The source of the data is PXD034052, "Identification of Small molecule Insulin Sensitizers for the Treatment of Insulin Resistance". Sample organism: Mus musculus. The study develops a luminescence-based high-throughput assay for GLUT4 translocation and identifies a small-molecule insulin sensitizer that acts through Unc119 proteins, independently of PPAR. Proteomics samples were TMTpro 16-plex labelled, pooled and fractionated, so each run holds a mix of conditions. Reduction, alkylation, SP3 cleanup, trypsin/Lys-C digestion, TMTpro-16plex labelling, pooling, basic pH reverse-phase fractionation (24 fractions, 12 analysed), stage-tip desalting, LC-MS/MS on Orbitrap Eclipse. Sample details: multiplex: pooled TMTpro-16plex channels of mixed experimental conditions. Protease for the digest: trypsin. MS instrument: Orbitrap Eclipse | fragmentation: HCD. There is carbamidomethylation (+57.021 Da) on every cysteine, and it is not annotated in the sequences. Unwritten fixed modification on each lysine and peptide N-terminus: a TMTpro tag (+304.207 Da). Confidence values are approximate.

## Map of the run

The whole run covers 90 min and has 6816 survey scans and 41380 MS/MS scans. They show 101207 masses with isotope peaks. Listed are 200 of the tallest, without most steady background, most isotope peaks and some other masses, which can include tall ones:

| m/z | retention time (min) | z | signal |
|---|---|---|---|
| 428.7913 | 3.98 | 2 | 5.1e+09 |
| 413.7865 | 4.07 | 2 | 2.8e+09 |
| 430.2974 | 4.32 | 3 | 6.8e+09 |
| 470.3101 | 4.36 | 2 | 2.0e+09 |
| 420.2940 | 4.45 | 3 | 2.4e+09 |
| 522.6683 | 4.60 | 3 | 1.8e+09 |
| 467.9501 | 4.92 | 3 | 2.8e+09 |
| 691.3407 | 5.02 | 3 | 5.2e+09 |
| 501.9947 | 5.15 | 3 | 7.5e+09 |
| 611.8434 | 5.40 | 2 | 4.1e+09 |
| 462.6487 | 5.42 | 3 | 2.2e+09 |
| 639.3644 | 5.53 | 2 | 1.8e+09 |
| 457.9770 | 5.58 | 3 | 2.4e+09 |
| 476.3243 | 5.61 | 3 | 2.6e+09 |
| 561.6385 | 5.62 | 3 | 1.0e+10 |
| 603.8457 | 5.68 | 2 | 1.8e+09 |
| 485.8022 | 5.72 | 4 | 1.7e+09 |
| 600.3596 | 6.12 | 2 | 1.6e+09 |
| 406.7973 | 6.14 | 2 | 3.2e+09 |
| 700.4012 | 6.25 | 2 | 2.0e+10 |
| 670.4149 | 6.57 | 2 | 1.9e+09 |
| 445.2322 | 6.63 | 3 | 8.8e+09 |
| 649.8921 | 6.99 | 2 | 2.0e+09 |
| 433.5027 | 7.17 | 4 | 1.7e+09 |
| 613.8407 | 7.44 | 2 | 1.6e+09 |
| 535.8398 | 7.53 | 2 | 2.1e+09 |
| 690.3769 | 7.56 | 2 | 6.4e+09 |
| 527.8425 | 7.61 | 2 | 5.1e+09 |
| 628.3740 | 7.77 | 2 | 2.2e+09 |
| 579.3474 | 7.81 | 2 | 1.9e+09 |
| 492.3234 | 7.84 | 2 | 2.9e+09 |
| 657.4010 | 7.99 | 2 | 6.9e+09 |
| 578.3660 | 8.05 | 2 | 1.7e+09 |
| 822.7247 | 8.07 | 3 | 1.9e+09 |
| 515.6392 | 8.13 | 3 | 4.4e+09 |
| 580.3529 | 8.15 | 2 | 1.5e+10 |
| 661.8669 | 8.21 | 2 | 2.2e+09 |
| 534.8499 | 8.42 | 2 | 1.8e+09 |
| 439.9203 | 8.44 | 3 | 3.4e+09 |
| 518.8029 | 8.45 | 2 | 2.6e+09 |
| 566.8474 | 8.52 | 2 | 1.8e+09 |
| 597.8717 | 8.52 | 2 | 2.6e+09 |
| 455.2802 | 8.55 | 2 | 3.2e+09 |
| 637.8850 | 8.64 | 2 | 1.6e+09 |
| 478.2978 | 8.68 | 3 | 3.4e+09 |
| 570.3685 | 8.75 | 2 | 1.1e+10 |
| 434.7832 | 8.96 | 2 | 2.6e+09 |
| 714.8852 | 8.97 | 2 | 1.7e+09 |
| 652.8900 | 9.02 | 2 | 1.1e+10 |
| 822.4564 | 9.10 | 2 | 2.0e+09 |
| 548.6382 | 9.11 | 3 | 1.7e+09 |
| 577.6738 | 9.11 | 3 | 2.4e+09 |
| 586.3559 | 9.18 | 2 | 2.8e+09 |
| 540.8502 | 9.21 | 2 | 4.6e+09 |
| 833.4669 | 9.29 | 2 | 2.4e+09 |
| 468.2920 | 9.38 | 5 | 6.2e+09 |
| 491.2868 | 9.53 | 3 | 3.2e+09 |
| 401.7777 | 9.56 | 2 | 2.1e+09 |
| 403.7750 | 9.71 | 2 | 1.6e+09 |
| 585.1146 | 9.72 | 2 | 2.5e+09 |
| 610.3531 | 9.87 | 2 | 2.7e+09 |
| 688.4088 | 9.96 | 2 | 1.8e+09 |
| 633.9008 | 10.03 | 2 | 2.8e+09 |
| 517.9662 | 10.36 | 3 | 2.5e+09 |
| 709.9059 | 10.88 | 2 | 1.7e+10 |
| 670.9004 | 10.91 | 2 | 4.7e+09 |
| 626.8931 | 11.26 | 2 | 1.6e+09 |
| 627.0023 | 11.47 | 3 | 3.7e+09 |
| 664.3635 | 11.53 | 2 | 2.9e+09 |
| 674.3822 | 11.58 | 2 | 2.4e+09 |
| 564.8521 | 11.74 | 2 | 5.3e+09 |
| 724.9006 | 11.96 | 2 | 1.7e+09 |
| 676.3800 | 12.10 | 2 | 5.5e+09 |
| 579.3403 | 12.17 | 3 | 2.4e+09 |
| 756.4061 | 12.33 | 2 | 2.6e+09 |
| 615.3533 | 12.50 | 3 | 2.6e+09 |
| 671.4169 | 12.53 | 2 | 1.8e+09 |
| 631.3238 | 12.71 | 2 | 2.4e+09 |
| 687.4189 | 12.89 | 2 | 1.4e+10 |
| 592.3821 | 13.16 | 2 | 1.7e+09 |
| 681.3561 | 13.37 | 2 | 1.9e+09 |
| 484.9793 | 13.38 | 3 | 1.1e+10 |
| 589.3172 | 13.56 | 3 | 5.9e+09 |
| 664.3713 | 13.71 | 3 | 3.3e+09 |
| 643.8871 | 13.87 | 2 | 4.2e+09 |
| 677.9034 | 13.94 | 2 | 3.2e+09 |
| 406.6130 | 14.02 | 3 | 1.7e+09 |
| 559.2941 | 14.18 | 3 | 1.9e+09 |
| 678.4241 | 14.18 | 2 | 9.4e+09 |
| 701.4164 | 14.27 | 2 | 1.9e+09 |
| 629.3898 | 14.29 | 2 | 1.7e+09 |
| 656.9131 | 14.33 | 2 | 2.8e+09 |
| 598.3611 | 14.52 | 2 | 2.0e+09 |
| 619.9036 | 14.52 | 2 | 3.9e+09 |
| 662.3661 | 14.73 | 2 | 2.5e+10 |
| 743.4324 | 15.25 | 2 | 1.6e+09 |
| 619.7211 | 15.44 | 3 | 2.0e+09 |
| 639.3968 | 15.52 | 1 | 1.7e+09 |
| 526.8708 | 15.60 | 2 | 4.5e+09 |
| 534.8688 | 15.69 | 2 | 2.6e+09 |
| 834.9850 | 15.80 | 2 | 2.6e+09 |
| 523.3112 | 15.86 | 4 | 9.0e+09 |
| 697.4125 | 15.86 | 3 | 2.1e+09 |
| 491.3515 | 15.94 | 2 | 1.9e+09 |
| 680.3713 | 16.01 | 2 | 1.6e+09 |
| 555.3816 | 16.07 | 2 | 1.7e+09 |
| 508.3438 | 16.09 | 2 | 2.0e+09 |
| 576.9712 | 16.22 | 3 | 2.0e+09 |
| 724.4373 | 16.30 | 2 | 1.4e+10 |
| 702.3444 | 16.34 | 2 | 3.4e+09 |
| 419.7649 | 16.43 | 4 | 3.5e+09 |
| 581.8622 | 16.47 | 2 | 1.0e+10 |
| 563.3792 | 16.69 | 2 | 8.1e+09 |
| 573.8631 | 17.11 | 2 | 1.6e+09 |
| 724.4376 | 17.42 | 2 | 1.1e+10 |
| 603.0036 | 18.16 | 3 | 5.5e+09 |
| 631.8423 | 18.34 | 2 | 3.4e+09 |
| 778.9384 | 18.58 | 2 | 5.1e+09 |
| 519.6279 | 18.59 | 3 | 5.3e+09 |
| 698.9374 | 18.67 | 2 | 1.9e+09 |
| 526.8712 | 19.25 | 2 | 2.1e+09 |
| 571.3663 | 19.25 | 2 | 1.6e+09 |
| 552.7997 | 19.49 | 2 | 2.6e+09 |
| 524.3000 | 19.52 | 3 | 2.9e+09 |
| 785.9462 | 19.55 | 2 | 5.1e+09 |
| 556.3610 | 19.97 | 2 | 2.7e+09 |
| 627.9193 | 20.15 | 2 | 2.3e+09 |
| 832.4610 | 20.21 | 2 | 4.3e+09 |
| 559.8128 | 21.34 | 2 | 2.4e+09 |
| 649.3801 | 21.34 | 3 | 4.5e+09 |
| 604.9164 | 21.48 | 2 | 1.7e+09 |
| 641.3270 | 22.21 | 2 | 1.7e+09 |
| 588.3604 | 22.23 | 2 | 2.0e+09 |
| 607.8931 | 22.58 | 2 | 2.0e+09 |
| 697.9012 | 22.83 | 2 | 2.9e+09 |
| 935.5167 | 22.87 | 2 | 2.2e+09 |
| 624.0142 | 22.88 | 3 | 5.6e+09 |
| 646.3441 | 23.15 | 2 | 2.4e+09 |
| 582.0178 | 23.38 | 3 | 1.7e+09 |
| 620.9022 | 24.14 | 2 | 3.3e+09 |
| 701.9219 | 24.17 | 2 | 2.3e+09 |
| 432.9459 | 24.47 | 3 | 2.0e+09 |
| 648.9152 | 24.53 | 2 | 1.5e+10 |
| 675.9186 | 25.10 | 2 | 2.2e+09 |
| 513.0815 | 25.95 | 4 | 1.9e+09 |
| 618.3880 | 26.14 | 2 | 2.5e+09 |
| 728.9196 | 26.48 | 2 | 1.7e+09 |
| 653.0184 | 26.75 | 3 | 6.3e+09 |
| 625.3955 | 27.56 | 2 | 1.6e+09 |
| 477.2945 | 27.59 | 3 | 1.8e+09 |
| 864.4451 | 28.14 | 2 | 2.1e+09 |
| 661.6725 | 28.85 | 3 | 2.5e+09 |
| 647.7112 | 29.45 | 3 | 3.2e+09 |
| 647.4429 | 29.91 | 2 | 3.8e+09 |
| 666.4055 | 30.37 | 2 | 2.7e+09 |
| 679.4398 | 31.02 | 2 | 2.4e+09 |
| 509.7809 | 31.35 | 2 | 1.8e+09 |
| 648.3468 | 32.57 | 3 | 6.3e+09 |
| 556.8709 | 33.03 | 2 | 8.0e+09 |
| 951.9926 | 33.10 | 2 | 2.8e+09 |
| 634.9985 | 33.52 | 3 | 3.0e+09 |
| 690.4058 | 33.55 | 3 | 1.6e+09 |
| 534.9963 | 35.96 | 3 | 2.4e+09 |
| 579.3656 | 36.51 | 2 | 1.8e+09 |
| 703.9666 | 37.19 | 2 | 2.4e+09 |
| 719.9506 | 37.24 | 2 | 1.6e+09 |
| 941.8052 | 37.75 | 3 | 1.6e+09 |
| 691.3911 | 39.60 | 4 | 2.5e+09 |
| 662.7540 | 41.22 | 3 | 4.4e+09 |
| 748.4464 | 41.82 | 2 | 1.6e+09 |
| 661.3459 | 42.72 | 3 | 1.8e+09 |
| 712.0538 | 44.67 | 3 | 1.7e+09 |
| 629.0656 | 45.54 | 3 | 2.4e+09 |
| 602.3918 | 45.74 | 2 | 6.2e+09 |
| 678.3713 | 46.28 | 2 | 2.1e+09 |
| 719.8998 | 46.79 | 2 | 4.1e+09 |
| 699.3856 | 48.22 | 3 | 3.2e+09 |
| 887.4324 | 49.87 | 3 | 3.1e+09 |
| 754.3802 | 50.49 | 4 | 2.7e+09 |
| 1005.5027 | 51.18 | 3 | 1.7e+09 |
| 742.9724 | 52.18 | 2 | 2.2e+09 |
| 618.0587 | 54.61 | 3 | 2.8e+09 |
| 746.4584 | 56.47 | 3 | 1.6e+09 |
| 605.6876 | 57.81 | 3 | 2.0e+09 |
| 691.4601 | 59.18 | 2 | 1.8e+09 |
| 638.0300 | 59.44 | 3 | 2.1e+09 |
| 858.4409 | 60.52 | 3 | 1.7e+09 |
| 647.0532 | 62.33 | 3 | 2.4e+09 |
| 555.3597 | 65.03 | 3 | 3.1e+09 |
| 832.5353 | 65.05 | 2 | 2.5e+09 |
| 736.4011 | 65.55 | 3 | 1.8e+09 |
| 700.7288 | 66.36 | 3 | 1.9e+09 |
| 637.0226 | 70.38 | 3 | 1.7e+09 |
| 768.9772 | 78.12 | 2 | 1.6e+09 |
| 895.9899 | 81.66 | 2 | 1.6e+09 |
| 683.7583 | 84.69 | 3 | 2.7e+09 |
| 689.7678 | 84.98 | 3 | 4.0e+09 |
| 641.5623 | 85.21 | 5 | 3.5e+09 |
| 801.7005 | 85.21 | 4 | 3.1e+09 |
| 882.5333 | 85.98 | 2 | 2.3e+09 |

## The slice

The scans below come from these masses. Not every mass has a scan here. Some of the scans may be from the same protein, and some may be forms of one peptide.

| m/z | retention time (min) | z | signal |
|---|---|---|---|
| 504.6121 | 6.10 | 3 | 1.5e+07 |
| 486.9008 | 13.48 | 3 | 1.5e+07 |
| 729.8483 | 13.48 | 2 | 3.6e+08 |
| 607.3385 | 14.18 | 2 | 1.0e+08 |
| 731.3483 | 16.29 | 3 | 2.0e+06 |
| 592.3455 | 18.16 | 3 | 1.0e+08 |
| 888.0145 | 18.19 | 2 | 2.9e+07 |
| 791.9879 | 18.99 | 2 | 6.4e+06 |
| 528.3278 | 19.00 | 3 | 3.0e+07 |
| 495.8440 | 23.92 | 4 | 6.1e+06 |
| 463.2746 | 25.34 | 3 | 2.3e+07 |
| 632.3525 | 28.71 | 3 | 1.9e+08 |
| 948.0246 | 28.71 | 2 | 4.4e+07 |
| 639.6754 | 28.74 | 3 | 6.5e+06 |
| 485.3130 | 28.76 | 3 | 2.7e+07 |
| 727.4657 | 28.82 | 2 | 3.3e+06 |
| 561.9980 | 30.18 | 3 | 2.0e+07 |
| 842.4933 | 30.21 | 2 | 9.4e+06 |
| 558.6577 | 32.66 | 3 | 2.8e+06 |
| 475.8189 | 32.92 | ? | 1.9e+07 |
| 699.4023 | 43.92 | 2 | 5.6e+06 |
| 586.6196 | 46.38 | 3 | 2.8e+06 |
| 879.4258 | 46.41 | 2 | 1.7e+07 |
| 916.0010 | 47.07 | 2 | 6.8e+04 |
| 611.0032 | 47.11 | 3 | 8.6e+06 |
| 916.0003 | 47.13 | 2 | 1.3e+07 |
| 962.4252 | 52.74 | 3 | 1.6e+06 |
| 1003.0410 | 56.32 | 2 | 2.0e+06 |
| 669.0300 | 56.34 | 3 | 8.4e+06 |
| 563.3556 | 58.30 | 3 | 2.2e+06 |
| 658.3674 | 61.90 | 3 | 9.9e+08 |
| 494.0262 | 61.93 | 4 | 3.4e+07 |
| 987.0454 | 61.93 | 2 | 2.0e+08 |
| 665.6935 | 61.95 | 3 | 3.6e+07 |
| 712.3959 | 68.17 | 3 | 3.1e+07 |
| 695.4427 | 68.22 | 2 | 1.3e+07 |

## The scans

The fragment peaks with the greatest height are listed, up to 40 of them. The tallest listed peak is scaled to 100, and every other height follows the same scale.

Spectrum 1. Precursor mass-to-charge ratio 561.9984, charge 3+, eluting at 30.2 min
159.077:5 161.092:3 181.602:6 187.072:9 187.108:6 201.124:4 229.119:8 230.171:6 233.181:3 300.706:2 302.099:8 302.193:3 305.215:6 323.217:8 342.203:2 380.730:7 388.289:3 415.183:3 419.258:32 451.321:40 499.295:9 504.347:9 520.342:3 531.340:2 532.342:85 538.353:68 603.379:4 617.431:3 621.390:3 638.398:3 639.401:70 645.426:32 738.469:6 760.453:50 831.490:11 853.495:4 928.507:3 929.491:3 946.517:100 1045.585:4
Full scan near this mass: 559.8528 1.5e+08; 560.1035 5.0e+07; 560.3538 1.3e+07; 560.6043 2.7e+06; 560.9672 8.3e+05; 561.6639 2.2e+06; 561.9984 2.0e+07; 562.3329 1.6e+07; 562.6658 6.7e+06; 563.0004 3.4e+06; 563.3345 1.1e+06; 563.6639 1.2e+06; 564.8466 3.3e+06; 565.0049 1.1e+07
Best match: NLLDADVTSK
How sure: near certain, 99%
Not ruled out: -
Assignments: 946.517 [b6+] | 532.342 [b2+] | 639.401 [y3+] | 538.353 [y2+] | 760.453 [b4+] | 451.321 [y1+] | 645.426 [b3+] | 419.258 [b1+] | 831.490 [b5+] | 504.347 [a2+] | 187.072 [DA internal] | 302.099 [DAD internal] | 229.119 [LD internal] | 738.469 [y4+] | 305.215 [tag ion] | 159.077 [DA-CO internal] | 853.495 [y5+] | 201.124 [VT internal] | 1045.585 [b7+] | 621.390 [y3-H2O+] | 617.431 [a3+] | 928.507 [b6-H2O+] | 520.342 [y2-H2O+] | 929.491 [b6-NH3+] | 415.183 [LDAD internal] | 342.203 [LLD internal]

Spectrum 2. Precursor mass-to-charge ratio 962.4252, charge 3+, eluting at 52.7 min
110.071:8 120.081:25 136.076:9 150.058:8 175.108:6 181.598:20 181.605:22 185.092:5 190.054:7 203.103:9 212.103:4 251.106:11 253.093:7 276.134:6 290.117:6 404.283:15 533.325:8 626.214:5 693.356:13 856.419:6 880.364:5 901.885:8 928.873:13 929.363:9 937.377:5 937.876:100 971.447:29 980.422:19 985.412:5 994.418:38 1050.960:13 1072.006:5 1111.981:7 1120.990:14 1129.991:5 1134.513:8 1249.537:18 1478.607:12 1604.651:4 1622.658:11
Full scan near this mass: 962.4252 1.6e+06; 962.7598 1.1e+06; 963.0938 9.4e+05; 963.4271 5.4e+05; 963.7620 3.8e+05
Best match: VECYDYDNDGSHDLIGTFQTTM
How sure: near certain, 99%
Not ruled out: -
Assignments: 937.876 [b13++] | 994.418 [b14++] | 971.447 [b5+] | 120.081 [imm. F] | 1249.537 [b7+] | 404.283 [b1+] | 1120.990 [b17-H2O++] | 693.356 [b3+] | 928.873 [b13-H2O++] | 1050.960 [b15++] | 1478.607 [b9+] | 251.106 [y2+] | 1622.658 [b11+] | 203.103 [TT internal] | 136.076 [imm. Y] | 929.363 [b13-NH3++] | 150.058 [y1+] | 110.071 [imm. H] | 1134.513 [b6+] | 533.325 [b2+] | 253.093 [HD internal] | 276.134 [FQ internal] | 856.419 [b4+] | 175.108 [TT-CO internal] | 880.364 [b12++] | 185.092 [TT-H2O internal] | 985.412 [b14-H2O++] | 1129.991 [b17++] | 1604.651 [b11-H2O+]

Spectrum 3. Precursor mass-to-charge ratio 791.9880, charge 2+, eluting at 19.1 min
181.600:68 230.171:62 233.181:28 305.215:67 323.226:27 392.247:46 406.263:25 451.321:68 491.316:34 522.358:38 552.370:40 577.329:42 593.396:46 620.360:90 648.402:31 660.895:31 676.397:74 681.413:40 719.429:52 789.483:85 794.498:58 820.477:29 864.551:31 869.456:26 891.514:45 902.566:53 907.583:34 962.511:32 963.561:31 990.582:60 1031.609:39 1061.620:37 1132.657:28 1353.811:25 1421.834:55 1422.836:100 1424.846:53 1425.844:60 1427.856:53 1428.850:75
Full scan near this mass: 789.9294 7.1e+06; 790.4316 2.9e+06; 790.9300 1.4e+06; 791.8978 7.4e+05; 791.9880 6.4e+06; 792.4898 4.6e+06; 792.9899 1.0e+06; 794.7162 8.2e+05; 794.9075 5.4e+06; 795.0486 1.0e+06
Best match: SVEVTAVAAK
How sure: near certain, 99%
Not ruled out: -
Assignments: 620.360 [b3+] | 451.321 [y1+] | 305.215 [tag ion] | 990.582 [b7+] | 719.429 [b4+] | 593.396 [y3+] | 392.247 [b1+] | 891.514 [b6+] | 522.358 [y2+] | 1061.620 [b8+] | 491.316 [b2+] | 864.551 [y6+] | 820.477 [b5+] | 1132.657 [b9+]

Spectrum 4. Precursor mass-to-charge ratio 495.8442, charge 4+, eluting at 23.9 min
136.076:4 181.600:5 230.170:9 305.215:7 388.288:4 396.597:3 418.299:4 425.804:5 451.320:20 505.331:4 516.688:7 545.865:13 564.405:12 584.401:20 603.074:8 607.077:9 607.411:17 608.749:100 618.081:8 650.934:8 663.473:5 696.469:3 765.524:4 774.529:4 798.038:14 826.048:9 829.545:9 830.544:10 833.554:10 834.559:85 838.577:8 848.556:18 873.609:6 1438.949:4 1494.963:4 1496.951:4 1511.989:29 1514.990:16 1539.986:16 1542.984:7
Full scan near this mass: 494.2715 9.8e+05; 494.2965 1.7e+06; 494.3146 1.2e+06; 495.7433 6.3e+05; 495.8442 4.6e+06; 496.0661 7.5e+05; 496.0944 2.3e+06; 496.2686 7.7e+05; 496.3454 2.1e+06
Best match: KLTRPLVLK
How sure: very likely, 90%
Not ruled out: -
Assignments: 451.320 [y1+] | 545.865 [b4-NH3++] | 564.405 [y2+] | 650.934 [b6-NH3++] | 305.215 [tag ion] | 873.609 [y5+] | 663.473 [y3+] | 425.804 [b2++] | 765.524 [b8++]

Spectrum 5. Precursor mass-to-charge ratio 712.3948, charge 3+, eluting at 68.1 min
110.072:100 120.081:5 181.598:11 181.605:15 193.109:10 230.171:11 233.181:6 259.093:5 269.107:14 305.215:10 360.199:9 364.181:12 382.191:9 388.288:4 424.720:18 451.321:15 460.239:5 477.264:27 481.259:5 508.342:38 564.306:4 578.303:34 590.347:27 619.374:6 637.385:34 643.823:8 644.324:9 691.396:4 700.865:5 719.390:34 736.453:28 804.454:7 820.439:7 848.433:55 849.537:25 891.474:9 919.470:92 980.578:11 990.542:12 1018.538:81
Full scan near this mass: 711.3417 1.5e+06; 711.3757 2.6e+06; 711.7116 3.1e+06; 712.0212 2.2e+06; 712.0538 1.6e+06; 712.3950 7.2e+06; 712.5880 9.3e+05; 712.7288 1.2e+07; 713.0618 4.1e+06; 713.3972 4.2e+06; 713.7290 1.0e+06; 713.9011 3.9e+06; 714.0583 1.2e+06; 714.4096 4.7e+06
Best match: GDLEEAVHMLVEGK
How sure: near certain, 99%
Not ruled out: -
Assignments: 110.072 [imm. H] | 919.470 [b6+] | 1018.538 [b7+] | 848.433 [b5+] | 508.342 [y2+] | 637.385 [y3+] | 719.390 [b4+] | 578.303 [b8++] | 736.453 [y4+] | 477.264 [b2+] | 590.347 [b3+] | 849.537 [y5+] | 451.321 [y1+] | 269.107 [HM internal] | 990.542 [a7+] | 980.578 [y6+] | 305.215 [tag ion] | 382.191 [HML internal] | 644.324 [b9++ isotope] | 891.474 [a6+] | 643.823 [b9++] | 820.439 [a5+] | 619.374 [y3-H2O+] | 481.259 [VHML internal] | 259.093 [EE internal] | 691.396 [a4+]

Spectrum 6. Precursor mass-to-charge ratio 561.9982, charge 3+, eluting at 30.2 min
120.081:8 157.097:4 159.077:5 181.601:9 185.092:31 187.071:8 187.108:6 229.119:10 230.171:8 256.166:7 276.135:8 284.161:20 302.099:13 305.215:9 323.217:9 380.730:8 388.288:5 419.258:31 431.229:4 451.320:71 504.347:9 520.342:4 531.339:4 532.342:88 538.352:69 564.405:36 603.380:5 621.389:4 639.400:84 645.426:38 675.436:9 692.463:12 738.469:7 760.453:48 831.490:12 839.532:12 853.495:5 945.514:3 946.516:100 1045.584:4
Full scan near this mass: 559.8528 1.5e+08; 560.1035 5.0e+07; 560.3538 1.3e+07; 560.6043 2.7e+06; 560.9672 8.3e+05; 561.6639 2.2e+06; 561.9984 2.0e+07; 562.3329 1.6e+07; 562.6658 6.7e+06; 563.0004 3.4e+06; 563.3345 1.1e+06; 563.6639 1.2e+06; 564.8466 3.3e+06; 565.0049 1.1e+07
Same precursor as scan 1 and at about the same time. Recurring here: that scan's b5+, b6+, b7+, y1+, y2+, y3+, y4+ and y5+.
Best match: NLLDADVTSK
How sure: near certain, 99%
Not ruled out: -
Assignments: 946.516 [b6+] | 532.342 [b2+] | 639.400 [y3+] | 451.320 [y1+] | 538.352 [y2+] | 760.453 [b4+] | 645.426 [b3+] | 419.258 [b1+] | 302.099 [DAD internal] | 831.490 [b5+] | 229.119 [LD internal] | 305.215 [tag ion] | 504.347 [a2+] | 187.071 [DA internal] | 738.469 [y4+] | 159.077 [DA-CO internal] | 853.495 [y5+] | 1045.584 [b7+] | 621.389 [y3-H2O+] | 520.342 [y2-H2O+]

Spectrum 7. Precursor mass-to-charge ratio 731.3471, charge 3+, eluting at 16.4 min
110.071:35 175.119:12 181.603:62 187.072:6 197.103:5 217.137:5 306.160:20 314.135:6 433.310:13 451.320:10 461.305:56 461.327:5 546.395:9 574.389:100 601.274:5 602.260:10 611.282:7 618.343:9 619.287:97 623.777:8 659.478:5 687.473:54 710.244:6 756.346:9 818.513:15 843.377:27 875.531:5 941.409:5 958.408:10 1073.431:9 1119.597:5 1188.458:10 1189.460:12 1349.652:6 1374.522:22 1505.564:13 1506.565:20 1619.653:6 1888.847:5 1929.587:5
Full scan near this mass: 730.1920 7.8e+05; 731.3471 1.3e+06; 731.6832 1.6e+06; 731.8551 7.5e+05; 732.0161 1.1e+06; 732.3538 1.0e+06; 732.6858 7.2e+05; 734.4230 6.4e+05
Best match: GVIIMGEDDDSHPSEMR
How sure: near certain, 99%
Not ruled out: -
Assignments: 574.389 [b3+] | 619.287 [y5+] | 461.305 [b2+] | 687.473 [b4+] | 110.071 [imm. H] | 843.377 [y7+] | 1374.522 [y12+] | 306.160 [y2+] | 1506.565 [y13+ isotope] | 818.513 [b5+] | 1505.564 [y13+] | 433.310 [a2+] | 1189.460 [y10+ isotope] | 175.119 [y1+] | 602.260 [y5-NH3+] | 958.408 [y8+] | 1188.458 [y10+] | 546.395 [a3+] | 756.346 [y6+] | 1073.431 [y9+] | 1349.652 [b10+] | 314.135 [PSE internal] | 187.072 [GE internal] | 601.274 [y5-H2O+] | 875.531 [b6+] | 1119.597 [b8+] | 659.478 [a4+]

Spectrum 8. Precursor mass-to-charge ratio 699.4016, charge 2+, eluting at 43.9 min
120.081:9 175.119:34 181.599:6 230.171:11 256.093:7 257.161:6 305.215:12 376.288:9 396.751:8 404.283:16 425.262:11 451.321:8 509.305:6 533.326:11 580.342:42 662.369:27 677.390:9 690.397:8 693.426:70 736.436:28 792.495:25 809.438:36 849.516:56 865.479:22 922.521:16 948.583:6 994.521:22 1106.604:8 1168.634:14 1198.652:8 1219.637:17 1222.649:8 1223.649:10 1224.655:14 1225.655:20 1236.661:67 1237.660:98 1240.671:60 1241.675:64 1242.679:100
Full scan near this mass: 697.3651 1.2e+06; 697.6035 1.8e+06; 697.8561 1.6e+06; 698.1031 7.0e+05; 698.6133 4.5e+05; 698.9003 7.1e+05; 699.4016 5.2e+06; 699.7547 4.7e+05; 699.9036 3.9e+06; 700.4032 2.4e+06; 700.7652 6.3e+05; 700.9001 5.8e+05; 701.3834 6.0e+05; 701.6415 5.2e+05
Best match: VEEFLTTVR
How sure: near certain, 99%
Not ruled out: -
Assignments: 809.438 [b4+] | 175.119 [y1+] | 736.436 [y6+] | 662.369 [b3+] | 994.521 [y8+] | 865.479 [y7+] | 922.521 [b5+] | 404.283 [b1+] | 305.215 [tag ion] | 533.326 [b2+] | 376.288 [a1+] | 120.081 [imm. F] | 690.397 [parent-H2O++] | 1106.604 [b7-H2O+] | 257.161 [y2-NH3+]

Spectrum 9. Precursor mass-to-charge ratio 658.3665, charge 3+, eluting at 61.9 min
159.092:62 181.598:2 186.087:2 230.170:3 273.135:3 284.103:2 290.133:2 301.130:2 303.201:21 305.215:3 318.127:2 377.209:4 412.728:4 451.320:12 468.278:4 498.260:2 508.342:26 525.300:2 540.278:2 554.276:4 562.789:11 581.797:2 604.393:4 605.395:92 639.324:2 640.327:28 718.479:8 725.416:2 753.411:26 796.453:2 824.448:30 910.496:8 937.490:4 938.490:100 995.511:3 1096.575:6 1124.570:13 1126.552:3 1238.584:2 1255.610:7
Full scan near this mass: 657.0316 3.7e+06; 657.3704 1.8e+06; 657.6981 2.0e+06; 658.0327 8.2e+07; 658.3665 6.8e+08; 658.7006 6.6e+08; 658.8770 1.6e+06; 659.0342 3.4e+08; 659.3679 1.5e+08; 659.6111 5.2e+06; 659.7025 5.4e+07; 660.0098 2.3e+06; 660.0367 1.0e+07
Best match: YGDLANWMIPGK
How sure: near certain, 99%
Not ruled out: -
Assignments: 938.490 [b6+] | 605.395 [y3+] | 159.092 [imm. W] | 824.448 [b5+] | 640.327 [b3+] | 508.342 [y2+] | 753.411 [b4+] | 303.201 [y3++] | 1124.570 [b7+] | 451.320 [y1+] | 718.479 [y4+] | 910.496 [a6+] | 1255.610 [b8+] | 1096.575 [a7+] | 468.278 [b1+] | 305.215 [tag ion] | 273.135 [NW-CO internal] | 186.087 [AN internal] | 1238.584 [b8-NH3+] | 318.127 [WM internal] | 796.453 [a5+] | 290.133 [WM-CO internal] | 725.416 [a4+] | 525.300 [b2+] | 301.130 [NW internal]

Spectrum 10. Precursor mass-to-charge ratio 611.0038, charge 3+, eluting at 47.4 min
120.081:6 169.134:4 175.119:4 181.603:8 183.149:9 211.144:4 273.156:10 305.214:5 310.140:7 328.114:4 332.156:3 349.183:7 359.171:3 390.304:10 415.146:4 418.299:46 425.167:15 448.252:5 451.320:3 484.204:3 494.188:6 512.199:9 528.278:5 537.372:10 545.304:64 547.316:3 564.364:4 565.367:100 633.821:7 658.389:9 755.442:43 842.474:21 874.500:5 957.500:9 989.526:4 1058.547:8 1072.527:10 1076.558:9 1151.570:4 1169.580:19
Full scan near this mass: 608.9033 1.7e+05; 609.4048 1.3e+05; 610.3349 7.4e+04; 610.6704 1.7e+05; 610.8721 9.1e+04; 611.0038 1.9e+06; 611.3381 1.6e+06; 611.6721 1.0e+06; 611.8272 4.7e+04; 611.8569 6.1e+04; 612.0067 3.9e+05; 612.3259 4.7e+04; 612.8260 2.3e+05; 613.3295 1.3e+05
Best match: LFPPDDSPLPVSSR
How sure: near certain, 99%
Not ruled out: -
Assignments: 565.367 [b2+] | 545.304 [y5+] | 418.299 [b1+] | 755.442 [y7+] | 842.474 [y8+] | 1169.580 [y11+] | 425.167 [PPDD internal] | 537.372 [a2+] | 273.156 [y5++] | 390.304 [a1+] | 1072.527 [y10+] | 957.500 [y9+] | 658.389 [y6+] | 183.149 [PL-CO internal] | 512.199 [PPDDS internal] | 1076.558 [b7+] | 1058.547 [b7-H2O+] | 633.821 [y12++] | 349.183 [y3+] | 310.140 [PPD internal] | 120.081 [imm. F] | 528.278 [y5-NH3+] | 448.252 [y4+] | 305.214 [tag ion] | 874.500 [b5+] | 175.119 [y1+] | 211.144 [PL internal] | 989.526 [b6+] | 415.146 [PDDS internal] | 1151.570 [y11-H2O+] | 328.114 [PDD internal] | 332.156 [y3-NH3+]

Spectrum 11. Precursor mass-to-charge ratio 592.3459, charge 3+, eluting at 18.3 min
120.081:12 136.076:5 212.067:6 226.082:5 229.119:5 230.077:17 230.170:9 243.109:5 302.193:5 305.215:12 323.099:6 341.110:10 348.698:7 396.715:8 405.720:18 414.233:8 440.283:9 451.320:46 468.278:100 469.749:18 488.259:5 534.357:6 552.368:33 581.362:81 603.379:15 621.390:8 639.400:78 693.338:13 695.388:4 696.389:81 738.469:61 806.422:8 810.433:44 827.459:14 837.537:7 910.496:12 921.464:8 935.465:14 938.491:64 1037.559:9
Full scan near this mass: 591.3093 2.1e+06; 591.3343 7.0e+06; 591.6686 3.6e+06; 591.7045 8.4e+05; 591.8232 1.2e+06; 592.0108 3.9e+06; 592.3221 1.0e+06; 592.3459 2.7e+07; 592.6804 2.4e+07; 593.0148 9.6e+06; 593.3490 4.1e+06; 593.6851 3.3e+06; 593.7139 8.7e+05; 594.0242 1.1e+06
Best match: YIDNQVVSTK
How sure: near certain, 99%
Not ruled out: -
Assignments: 468.278 [b1+] | 696.389 [b3+] | 581.362 [b2+] | 639.400 [y3+] | 938.491 [b5+] | 738.469 [y4+] | 451.320 [y1+] | 810.433 [b4+] | 552.368 [y2+] | 230.077 [DN internal] | 305.215 [tag ion] | 910.496 [a5+] | 1037.559 [b6+] | 440.283 [a1+] | 921.464 [b5-NH3+] | 414.233 [QVVS internal] | 621.390 [y3-H2O+] | 837.537 [y5+] | 534.357 [y2-H2O+] | 229.119 [ID internal] | 243.109 [NQ internal] | 136.076 [imm. Y]

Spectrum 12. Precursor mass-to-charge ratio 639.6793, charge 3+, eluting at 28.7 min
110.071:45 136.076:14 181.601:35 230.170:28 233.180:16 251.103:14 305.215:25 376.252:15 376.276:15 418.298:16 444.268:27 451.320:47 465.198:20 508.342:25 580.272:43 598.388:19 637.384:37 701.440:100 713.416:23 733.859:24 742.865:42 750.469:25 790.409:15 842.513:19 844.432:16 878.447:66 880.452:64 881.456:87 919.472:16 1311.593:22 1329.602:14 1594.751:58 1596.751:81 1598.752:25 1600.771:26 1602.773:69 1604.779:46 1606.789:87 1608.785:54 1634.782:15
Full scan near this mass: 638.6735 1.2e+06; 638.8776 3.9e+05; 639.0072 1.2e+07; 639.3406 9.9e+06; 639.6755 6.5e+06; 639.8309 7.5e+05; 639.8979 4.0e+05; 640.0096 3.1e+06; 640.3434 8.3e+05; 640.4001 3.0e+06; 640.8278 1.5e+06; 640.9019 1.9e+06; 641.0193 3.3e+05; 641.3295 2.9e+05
Best match: AQEIDQTNDFK
How sure: long shot, 30%
Not ruled out: -
Assignments: 451.320 [y1+] | 305.215 [tag ion] | 713.416 [y3+] | 598.388 [y2+] | 844.432 [b5-NH3+] | 376.252 [b1+]

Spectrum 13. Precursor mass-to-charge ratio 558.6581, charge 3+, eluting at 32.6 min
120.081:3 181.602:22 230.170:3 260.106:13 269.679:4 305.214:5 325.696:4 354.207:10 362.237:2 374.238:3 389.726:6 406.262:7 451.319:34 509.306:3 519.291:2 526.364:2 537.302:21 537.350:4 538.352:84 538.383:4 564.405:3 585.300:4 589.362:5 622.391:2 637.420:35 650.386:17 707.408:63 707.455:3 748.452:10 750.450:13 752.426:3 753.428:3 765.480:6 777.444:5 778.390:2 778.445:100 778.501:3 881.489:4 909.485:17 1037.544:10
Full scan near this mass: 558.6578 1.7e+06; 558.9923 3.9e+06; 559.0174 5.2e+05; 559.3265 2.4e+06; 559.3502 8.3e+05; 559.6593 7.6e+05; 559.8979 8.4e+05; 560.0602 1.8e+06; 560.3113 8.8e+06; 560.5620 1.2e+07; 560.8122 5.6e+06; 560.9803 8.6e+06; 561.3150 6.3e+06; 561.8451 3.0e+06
Best match: TMLGAMQVSK
How sure: near certain, 99%
Not ruled out: -
Assignments: 778.445 [b5+] | 538.352 [y2+] | 707.408 [b4+] | 637.420 [y3+] | 451.319 [y1+] | 537.302 [b2+] | 909.485 [b6+] | 650.386 [b3+] | 750.450 [a5+] | 260.106 [MQ internal] | 1037.544 [b7+] | 748.452 [y4-NH3+] | 406.262 [b1+] | 765.480 [y4+] | 305.214 [tag ion] | 881.489 [a6+] | 269.679 [y2++] | 374.238 [y4-H2O++] | 509.306 [a2+] | 622.391 [a3+] | 519.291 [b2-H2O+]

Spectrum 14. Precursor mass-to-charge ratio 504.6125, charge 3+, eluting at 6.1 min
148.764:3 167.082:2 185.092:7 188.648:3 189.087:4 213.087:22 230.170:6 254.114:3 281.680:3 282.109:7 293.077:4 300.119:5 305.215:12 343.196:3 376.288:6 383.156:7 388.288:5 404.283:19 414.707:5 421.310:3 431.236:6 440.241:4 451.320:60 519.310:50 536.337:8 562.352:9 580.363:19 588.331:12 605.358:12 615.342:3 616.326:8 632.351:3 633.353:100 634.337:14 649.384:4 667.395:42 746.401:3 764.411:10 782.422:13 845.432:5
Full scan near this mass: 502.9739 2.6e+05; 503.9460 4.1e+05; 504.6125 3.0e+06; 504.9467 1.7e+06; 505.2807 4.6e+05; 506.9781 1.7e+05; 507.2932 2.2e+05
Best match: VDNPDSEK
How sure: near certain, 99%
Not ruled out: -
Assignments: 633.353 [b3+] | 451.320 [y1+] | 519.310 [b2+] | 667.395 [y3+] | 213.087 [PD internal] | 580.363 [y2+] | 404.283 [b1+] | 782.422 [y4+] | 605.358 [a3+] | 305.215 [tag ion] | 764.411 [y4-H2O+] | 562.352 [y2-H2O+] | 616.326 [b3-NH3+] | 282.109 [PDS-H2O internal] | 185.092 [PD-CO internal] | 431.236 [y5-H2O++] | 376.288 [a1+] | 845.432 [b5+] | 300.119 [PDS internal] | 440.241 [y5++] | 649.384 [y3-H2O+] | 281.680 [y2-H2O++] | 615.342 [b3-H2O+]

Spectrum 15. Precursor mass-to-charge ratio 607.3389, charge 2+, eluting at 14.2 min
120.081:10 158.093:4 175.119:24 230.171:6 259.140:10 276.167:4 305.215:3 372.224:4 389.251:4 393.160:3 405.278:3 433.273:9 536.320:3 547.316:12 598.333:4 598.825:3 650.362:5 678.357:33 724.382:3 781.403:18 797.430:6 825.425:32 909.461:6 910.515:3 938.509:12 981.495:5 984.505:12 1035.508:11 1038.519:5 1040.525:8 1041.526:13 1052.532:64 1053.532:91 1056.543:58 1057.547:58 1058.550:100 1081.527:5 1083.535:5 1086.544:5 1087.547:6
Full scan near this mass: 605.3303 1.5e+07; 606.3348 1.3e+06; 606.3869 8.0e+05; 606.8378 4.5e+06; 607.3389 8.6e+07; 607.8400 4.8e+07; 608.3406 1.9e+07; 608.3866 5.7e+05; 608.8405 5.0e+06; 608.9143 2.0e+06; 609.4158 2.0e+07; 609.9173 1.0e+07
Best match: QGGMFLTR
How sure: near certain, 99%
Not ruled out: -
Assignments: 678.357 [b4+] | 825.425 [b5+] | 175.119 [y1+] | 781.403 [y7+] | 938.509 [b6+] | 547.316 [b3+] | 259.140 [y2-NH3+] | 120.081 [imm. F] | 433.273 [b1+] | 797.430 [a5+] | 650.362 [a4+] | 158.093 [y1-NH3+] | 276.167 [y2+] | 598.333 [parent-H2O++] | 372.224 [y3-NH3+] | 389.251 [y3+] | 536.320 [y4+] | 724.382 [y6+] | 405.278 [a1+] | 910.515 [a6+] | 598.825 [parent-NH3++] | 305.215 [tag ion] | 393.160 [GGMF internal]

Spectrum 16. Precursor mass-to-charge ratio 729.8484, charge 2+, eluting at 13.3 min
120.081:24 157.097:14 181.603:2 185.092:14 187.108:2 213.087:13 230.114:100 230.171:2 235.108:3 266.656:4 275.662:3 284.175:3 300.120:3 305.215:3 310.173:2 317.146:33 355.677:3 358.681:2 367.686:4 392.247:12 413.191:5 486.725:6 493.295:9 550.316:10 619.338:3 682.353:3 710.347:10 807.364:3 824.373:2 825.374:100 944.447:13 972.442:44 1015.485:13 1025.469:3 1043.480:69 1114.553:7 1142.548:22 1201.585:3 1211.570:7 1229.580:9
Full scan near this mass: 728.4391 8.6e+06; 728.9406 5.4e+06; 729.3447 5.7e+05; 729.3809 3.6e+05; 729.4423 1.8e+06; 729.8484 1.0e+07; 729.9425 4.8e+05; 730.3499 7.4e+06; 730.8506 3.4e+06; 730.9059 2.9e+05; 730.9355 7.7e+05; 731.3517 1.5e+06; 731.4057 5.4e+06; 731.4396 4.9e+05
Best match: STGCDFAVSPN
How sure: near certain, 99%
Not ruled out: -
Assignments: 230.114 [y2+] | 825.374 [b5+] | 1043.480 [b7+] | 972.442 [b6+] | 317.146 [y3+] | 120.081 [imm. F] | 1142.548 [b8+] | 157.097 [SP-CO internal] | 185.092 [SP internal] | 213.087 [y2-NH3+] | 1015.485 [a7+] | 944.447 [a6+] | 392.247 [b1+] | 710.347 [b4+] | 550.316 [b3+] | 493.295 [b2+] | 1229.580 [b9+] | 1211.570 [b9-H2O+] | 1114.553 [a8+] | 682.353 [a4+] | 1025.469 [b7-H2O+] | 300.120 [y3-NH3+] | 807.364 [b5-H2O+] | 1201.585 [a9+] | 305.215 [tag ion] | 187.108 [VS internal]

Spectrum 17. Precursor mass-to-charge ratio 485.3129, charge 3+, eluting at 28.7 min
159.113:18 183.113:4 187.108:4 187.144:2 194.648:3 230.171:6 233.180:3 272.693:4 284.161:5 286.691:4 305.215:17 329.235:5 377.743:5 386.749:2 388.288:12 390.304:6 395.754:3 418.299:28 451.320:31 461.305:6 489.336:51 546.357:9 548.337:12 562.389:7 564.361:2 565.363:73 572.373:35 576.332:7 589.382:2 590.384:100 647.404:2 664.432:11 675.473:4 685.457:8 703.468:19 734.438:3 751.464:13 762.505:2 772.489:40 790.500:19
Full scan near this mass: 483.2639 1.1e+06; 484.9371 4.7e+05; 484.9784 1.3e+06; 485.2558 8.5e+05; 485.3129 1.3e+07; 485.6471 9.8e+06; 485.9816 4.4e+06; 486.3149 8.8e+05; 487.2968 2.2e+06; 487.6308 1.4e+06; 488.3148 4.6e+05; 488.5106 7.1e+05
Best match: LATISVNK
How sure: near certain, 99%
Not ruled out: -
Assignments: 590.384 [b3+] | 565.363 [y2+] | 489.336 [b2+] | 772.489 [b5-H2O+] | 572.373 [b3-H2O+] | 451.320 [y1+] | 418.299 [b1+] | 790.500 [b5+] | 703.468 [b4+] | 159.113 [SV-CO internal] | 305.215 [tag ion] | 751.464 [y4+] | 548.337 [y2-NH3+] | 664.432 [y3+] | 685.457 [b4-H2O+] | 562.389 [a3+] | 390.304 [a1+] | 675.473 [a4+] | 187.108 [SV internal] | 734.438 [y4-NH3+] | 762.505 [a5+] | 647.404 [y3-NH3+]

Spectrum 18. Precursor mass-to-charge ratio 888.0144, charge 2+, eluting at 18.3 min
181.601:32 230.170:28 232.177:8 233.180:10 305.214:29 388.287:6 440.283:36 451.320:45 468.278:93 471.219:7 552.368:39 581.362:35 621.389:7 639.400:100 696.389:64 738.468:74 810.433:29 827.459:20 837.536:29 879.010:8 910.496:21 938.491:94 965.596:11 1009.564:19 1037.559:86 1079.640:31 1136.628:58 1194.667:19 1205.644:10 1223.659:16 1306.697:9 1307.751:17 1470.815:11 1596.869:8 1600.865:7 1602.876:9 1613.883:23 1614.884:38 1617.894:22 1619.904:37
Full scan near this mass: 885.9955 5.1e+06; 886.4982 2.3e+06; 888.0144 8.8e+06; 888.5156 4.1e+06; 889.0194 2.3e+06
The same neutral mass as scan 11, in a different charge state and at about the same time. The peaks in common include that scan's b4+, b5+, b6+, y1+, y2+, y3+, y4+ and y5+.
Best match: YIDNQVVSTK
How sure: near certain, 99%
Not ruled out: -
Assignments: 639.400 [y3+] | 938.491 [b5+] | 468.278 [b1+] | 1037.559 [b6+] | 738.468 [y4+] | 696.389 [b3+] | 1136.628 [b7+] | 451.320 [y1+] | 552.368 [y2+] | 440.283 [a1+] | 581.362 [b2+] | 1079.640 [y7+] | 810.433 [b4+] | 305.214 [tag ion] | 837.536 [y5+] | 910.496 [a5+] | 1194.667 [y8+] | 1009.564 [a6+] | 1307.751 [y9+] | 1223.659 [b8+] | 965.596 [y6+] | 1205.644 [b8-H2O+] | 1306.697 [b9-H2O+] | 879.010 [parent-H2O++] | 471.219 [IDNQ internal] | 621.389 [y3-H2O+]

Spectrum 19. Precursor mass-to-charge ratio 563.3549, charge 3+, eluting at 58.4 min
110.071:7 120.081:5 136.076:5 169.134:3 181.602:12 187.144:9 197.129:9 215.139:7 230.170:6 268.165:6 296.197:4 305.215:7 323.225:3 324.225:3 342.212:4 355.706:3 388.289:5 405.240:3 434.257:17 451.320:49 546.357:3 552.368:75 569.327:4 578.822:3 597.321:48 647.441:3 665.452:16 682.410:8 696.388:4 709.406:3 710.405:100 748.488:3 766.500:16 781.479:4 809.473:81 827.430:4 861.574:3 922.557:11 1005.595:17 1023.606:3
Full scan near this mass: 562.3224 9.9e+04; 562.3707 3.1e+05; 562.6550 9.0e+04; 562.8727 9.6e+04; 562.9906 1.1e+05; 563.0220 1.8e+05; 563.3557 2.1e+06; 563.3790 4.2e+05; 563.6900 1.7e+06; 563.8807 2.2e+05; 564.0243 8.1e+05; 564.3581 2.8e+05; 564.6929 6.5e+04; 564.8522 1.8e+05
Best match: EYLVLTLTK
How sure: near certain, 99%
Not ruled out: -
Assignments: 710.405 [b3+] | 809.473 [b4+] | 552.368 [y2+] | 451.320 [y1+] | 597.321 [b2+] | 434.257 [b1+] | 1005.595 [b6-H2O+] | 766.500 [y4+] | 665.452 [y3+] | 922.557 [b5+] | 187.144 [LT-CO internal] | 197.129 [LT-H2O internal] | 682.410 [a3+] | 305.215 [tag ion] | 215.139 [LT internal] | 136.076 [imm. Y] | 781.479 [a4+] | 569.327 [a2+] | 324.225 [y3-H2O++] | 647.441 [y3-H2O+] | 861.574 [y5-H2O+] | 1023.606 [b6+] | 748.488 [y4-H2O+]

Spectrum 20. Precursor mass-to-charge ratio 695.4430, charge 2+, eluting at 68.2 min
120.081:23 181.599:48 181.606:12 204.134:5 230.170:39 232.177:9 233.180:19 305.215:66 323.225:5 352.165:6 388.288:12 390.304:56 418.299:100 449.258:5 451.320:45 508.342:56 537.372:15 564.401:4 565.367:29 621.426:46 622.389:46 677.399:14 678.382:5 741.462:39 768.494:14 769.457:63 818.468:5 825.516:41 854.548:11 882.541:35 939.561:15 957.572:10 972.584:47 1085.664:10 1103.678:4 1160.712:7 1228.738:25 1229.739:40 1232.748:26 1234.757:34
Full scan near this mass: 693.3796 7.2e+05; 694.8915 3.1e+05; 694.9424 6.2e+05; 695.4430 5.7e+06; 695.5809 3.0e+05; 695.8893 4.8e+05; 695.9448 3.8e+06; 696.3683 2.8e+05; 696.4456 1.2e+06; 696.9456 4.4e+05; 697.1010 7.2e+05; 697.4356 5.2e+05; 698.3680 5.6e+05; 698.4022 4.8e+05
Best match: LFGFLGK
How sure: near certain, 99%
Not ruled out: -
Assignments: 418.299 [b1+] | 305.215 [tag ion] | 769.457 [b4+] | 390.304 [a1+] | 508.342 [y2+] | 972.584 [y6+] | 621.426 [y3+] | 622.389 [b3+] | 451.320 [y1+] | 825.516 [y5+] | 741.462 [a4+] | 882.541 [b5+] | 565.367 [b2+] | 120.081 [imm. F] | 537.372 [a2+] | 939.561 [b6+] | 768.494 [y4+] | 854.548 [a5+] | 352.165 [FGF internal]

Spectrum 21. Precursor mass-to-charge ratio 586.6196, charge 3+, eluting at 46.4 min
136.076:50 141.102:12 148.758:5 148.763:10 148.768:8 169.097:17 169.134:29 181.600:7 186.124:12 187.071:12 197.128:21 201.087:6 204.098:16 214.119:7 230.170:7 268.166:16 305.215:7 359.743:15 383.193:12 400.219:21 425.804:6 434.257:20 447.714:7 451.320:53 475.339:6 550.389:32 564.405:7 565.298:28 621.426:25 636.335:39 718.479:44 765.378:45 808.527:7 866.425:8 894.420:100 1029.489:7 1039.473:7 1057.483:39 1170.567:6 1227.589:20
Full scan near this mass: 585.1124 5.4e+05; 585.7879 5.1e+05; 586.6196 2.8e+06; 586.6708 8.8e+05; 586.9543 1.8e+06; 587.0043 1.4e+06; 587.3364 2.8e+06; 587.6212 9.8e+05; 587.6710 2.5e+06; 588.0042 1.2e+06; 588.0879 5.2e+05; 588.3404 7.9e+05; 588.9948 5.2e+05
Best match: EMAEEYLGMPVAN
How sure: near certain, 99%
Not ruled out: -
Assignments: 894.420 [b5+] | 136.076 [imm. Y] | 765.378 [b4+] | 1057.483 [b6+] | 636.335 [b3+] | 169.134 [PV-CO internal] | 565.298 [b2+] | 197.128 [PV internal] | 400.219 [y4+] | 1227.589 [b8+] | 434.257 [b1+] | 268.166 [PVA internal] | 204.098 [y2+] | 187.071 [y2-NH3+] | 383.193 [y4-NH3+] | 866.425 [a5+] | 1039.473 [b6-H2O+] | 1029.489 [a6+] | 305.215 [tag ion] | 1170.567 [b7+] | 201.087 [AE internal]

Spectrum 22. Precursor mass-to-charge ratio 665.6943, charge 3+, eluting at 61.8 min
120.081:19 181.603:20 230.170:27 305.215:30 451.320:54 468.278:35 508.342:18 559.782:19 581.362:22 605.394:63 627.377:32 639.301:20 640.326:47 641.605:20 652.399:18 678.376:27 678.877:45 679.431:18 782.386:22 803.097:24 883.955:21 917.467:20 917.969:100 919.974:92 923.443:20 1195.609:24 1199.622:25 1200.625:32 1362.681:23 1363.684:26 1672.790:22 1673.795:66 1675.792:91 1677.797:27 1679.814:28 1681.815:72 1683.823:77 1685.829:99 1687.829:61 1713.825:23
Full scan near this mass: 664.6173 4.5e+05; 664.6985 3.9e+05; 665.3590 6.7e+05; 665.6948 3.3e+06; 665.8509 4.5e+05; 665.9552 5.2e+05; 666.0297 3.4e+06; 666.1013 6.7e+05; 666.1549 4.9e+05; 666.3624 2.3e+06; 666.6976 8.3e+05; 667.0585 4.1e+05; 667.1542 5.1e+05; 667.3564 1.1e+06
Best match: none found

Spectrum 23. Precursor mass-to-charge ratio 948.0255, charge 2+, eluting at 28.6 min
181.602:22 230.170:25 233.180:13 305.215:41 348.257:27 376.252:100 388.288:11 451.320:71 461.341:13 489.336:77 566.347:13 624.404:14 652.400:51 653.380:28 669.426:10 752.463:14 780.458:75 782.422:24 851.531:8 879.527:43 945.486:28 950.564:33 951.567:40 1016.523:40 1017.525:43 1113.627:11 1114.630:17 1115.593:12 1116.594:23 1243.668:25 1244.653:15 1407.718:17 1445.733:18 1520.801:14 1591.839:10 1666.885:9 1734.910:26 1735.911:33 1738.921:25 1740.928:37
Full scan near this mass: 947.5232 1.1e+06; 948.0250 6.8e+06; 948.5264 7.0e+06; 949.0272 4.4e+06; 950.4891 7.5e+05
Best match: ALYQVAYESDK
How sure: near certain, 99%
Not ruled out: -
Assignments: 376.252 [b1+] | 489.336 [b2+] | 780.458 [b4+] | 451.320 [y1+] | 652.400 [b3+] | 879.527 [b5+] | 1017.525 [y6+ isotope] | 305.215 [tag ion] | 951.567 [b6+ isotope] | 1016.523 [y6+] | 950.564 [b6+] | 653.380 [y3+] | 945.486 [y5+] | 348.257 [a1+] | 782.422 [y4+] | 752.463 [a4+] | 624.404 [a3+] | 461.341 [a2+] | 566.347 [y2+] | 1115.593 [y7+] | 1113.627 [b7+] | 851.531 [a5+]

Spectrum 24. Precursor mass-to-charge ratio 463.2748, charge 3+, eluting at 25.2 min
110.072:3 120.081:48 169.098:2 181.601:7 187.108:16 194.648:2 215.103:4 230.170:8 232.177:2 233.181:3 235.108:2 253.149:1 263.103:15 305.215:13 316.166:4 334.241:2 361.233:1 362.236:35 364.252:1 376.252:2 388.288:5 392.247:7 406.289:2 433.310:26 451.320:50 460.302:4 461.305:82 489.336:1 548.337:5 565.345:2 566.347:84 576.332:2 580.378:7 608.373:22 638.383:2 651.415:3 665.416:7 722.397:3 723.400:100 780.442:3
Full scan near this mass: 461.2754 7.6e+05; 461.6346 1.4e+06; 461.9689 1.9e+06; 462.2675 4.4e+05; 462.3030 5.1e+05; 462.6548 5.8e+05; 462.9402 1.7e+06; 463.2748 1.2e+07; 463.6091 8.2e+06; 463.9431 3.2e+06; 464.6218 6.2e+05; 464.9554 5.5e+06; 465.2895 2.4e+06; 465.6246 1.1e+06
Best match: GVFDVDK
How sure: near certain, 98%
Not ruled out: -
Assignments: 723.400 [b4+] | 566.347 [y2+] | 461.305 [b2+] | 451.320 [y1+] | 120.081 [imm. F] | 362.236 [b1+] | 433.310 [a2+] | 608.373 [b3+] | 187.108 [DV-CO internal] | 263.103 [FD internal] | 305.215 [tag ion] | 665.416 [y3+] | 580.378 [a3+] | 548.337 [y2-H2O+] | 215.103 [DV internal] | 780.442 [y4+] | 235.108 [FD-CO internal] | 334.241 [a1+]

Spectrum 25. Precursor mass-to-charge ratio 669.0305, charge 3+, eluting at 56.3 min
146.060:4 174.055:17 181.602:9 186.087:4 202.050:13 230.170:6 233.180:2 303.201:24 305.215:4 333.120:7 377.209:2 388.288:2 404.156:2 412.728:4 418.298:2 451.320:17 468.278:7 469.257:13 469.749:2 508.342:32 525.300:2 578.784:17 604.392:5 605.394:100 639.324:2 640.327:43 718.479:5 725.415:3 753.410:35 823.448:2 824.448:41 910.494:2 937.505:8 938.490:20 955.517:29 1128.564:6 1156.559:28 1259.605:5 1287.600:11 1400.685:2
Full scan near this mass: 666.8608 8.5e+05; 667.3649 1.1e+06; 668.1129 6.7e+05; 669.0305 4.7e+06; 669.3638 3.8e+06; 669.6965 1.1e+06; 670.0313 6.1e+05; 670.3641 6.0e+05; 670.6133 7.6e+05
Against scan 9, the neutral mass is about 31.99 Da heavier. Recurring here: that scan's b4+, b5+, b6+, y1+, y2+, y3+, y3++ and y4+. Moved by the same mass: scan 9's b7+ to 1156.559, b8+ to 1287.600.
Best match: YGDLANW[+31.9898]MIPGK
How sure: very likely, 90%
Not ruled out: -
Assignments: 605.394 [y3+] | 640.327 [b3+] | 824.448 [b5+] | 753.410 [b4+] | 508.342 [y2+] | 1156.559 [b7+] | 303.201 [y3++] | 938.490 [b6+] | 451.320 [y1+] | 1287.600 [b8+] | 468.278 [b1+] | 333.120 [NW[+31.9898] internal] | 1128.564 [a7+] | 1259.605 [a8+] | 718.479 [y4+] | 305.215 [tag ion] | 186.087 [AN internal] | 725.415 [a4+] | 525.300 [b2+] | 1400.685 [b9+] | 404.156 [ANW[+31.9898] internal] | 910.494 [a6+]

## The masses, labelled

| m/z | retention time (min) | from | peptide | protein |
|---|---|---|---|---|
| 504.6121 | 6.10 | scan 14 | VDNPDSEK | Nup54 |
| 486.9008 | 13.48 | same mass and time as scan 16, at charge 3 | STGCDFAVSPN | Oxct1 |
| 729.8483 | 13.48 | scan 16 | STGCDFAVSPN | Oxct1 |
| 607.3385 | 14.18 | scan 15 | QGGMFLTR | Hspa13 |
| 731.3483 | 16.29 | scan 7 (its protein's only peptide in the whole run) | GVIIMGEDDDSHPSEMR | Pithd1 (rests on one peptide) |
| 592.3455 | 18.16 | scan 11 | YIDNQVVSTK | Cuedc2 |
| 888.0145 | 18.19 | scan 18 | YIDNQVVSTK | Cuedc2 |
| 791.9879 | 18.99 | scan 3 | SVEVTAVAAK | Pcyox1l |
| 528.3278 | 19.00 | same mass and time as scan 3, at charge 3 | SVEVTAVAAK | Pcyox1l |
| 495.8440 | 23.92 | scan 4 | KLTRPLVLK | Cpne3 |
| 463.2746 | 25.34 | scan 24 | GVFDVDK | Oxct1 |
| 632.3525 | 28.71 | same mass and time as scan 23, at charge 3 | ALYQVAYESDK | Pcyox1l |
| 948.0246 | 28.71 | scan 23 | ALYQVAYESDK | Pcyox1l |
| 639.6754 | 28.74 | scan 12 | AQEIDQTNDFK (only a guess) | - |
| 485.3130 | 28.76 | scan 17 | LATISVNK | Pcyox1l |
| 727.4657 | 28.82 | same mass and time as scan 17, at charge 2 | LATISVNK | Pcyox1l |
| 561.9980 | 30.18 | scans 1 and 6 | NLLDADVTSK | Cpne3 |
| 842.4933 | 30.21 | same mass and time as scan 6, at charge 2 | NLLDADVTSK | Cpne3 |
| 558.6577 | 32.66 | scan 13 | TMLGAMQVSK | Oxct1 |
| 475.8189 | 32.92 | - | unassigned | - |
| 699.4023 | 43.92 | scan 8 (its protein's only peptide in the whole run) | VEEFLTTVR | Dido1 (rests on one peptide) |
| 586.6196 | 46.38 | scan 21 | EMAEEYLGMPVAN | Hspa13 |
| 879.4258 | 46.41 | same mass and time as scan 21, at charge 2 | EMAEEYLGMPVAN | Hspa13 |
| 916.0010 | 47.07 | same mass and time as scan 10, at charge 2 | LFPPDDSPLPVSSR | Srsf11 |
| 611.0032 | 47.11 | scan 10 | LFPPDDSPLPVSSR | Srsf11 |
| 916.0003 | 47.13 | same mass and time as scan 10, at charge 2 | LFPPDDSPLPVSSR | Srsf11 |
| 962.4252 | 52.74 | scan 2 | VECYDYDNDGSHDLIGTFQTTM | Cpne3 |
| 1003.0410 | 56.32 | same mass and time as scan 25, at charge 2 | YGDLANW[+31.9898]MIPGK | Oxct1 |
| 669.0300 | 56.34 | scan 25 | YGDLANW[+31.9898]MIPGK | Oxct1 |
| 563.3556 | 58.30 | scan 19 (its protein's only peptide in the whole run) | EYLVLTLTK | Pten (rests on one peptide) |
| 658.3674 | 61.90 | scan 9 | YGDLANWMIPGK | Oxct1 |
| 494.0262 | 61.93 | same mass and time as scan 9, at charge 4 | YGDLANWMIPGK | Oxct1 |
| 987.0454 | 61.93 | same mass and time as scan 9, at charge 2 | YGDLANWMIPGK | Oxct1 |
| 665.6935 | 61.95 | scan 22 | unassigned | - |
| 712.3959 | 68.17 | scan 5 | GDLEEAVHMLVEGK | Cuedc2 |
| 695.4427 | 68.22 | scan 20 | LFGFLGK | Srsf11 |

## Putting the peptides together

- Scans 1, 2, 4 and 6: 3 peptides of Copine-3 (Cpne3, Q8BT60). These scans cover residues 17-26, 110-118 and 212-233 of its 533 residues.
- Scans 3, 17 and 23: 3 peptides of Prenylcysteine oxidase 1-like (Pcyox1l, Q8C7K6). These scans cover residues 67-74, 278-288 and 456-465 of its 495 residues.
- Scans 5, 11 and 18: 2 peptides of CUE domain-containing protein 2 (Cuedc2, Q9CXX9). These scans cover residues 170-183 and 244-253 of its 284 residues.
- Scans 9, 13, 16, 24 and 25: 4 peptides of Succinyl-CoA:3-ketoacid coenzyme A transferase 1, mitochondrial (Oxct1, Q9D0K2). These scans cover residues 397-418, 474-480 and 501-511 of its 520 residues.
- Scans 10 and 20: 2 peptides of Serine and arginine-rich splicing factor 11 (Srsf11, E9Q6E5). These scans cover residues 80-86 and 92-105 of its 511 residues.
- Scans 15 and 21: 2 peptides of Heat shock 70 kDa protein 13 (Hspa13, Q8BM72). These scans cover residues 157-169 and 239-246 of its 471 residues.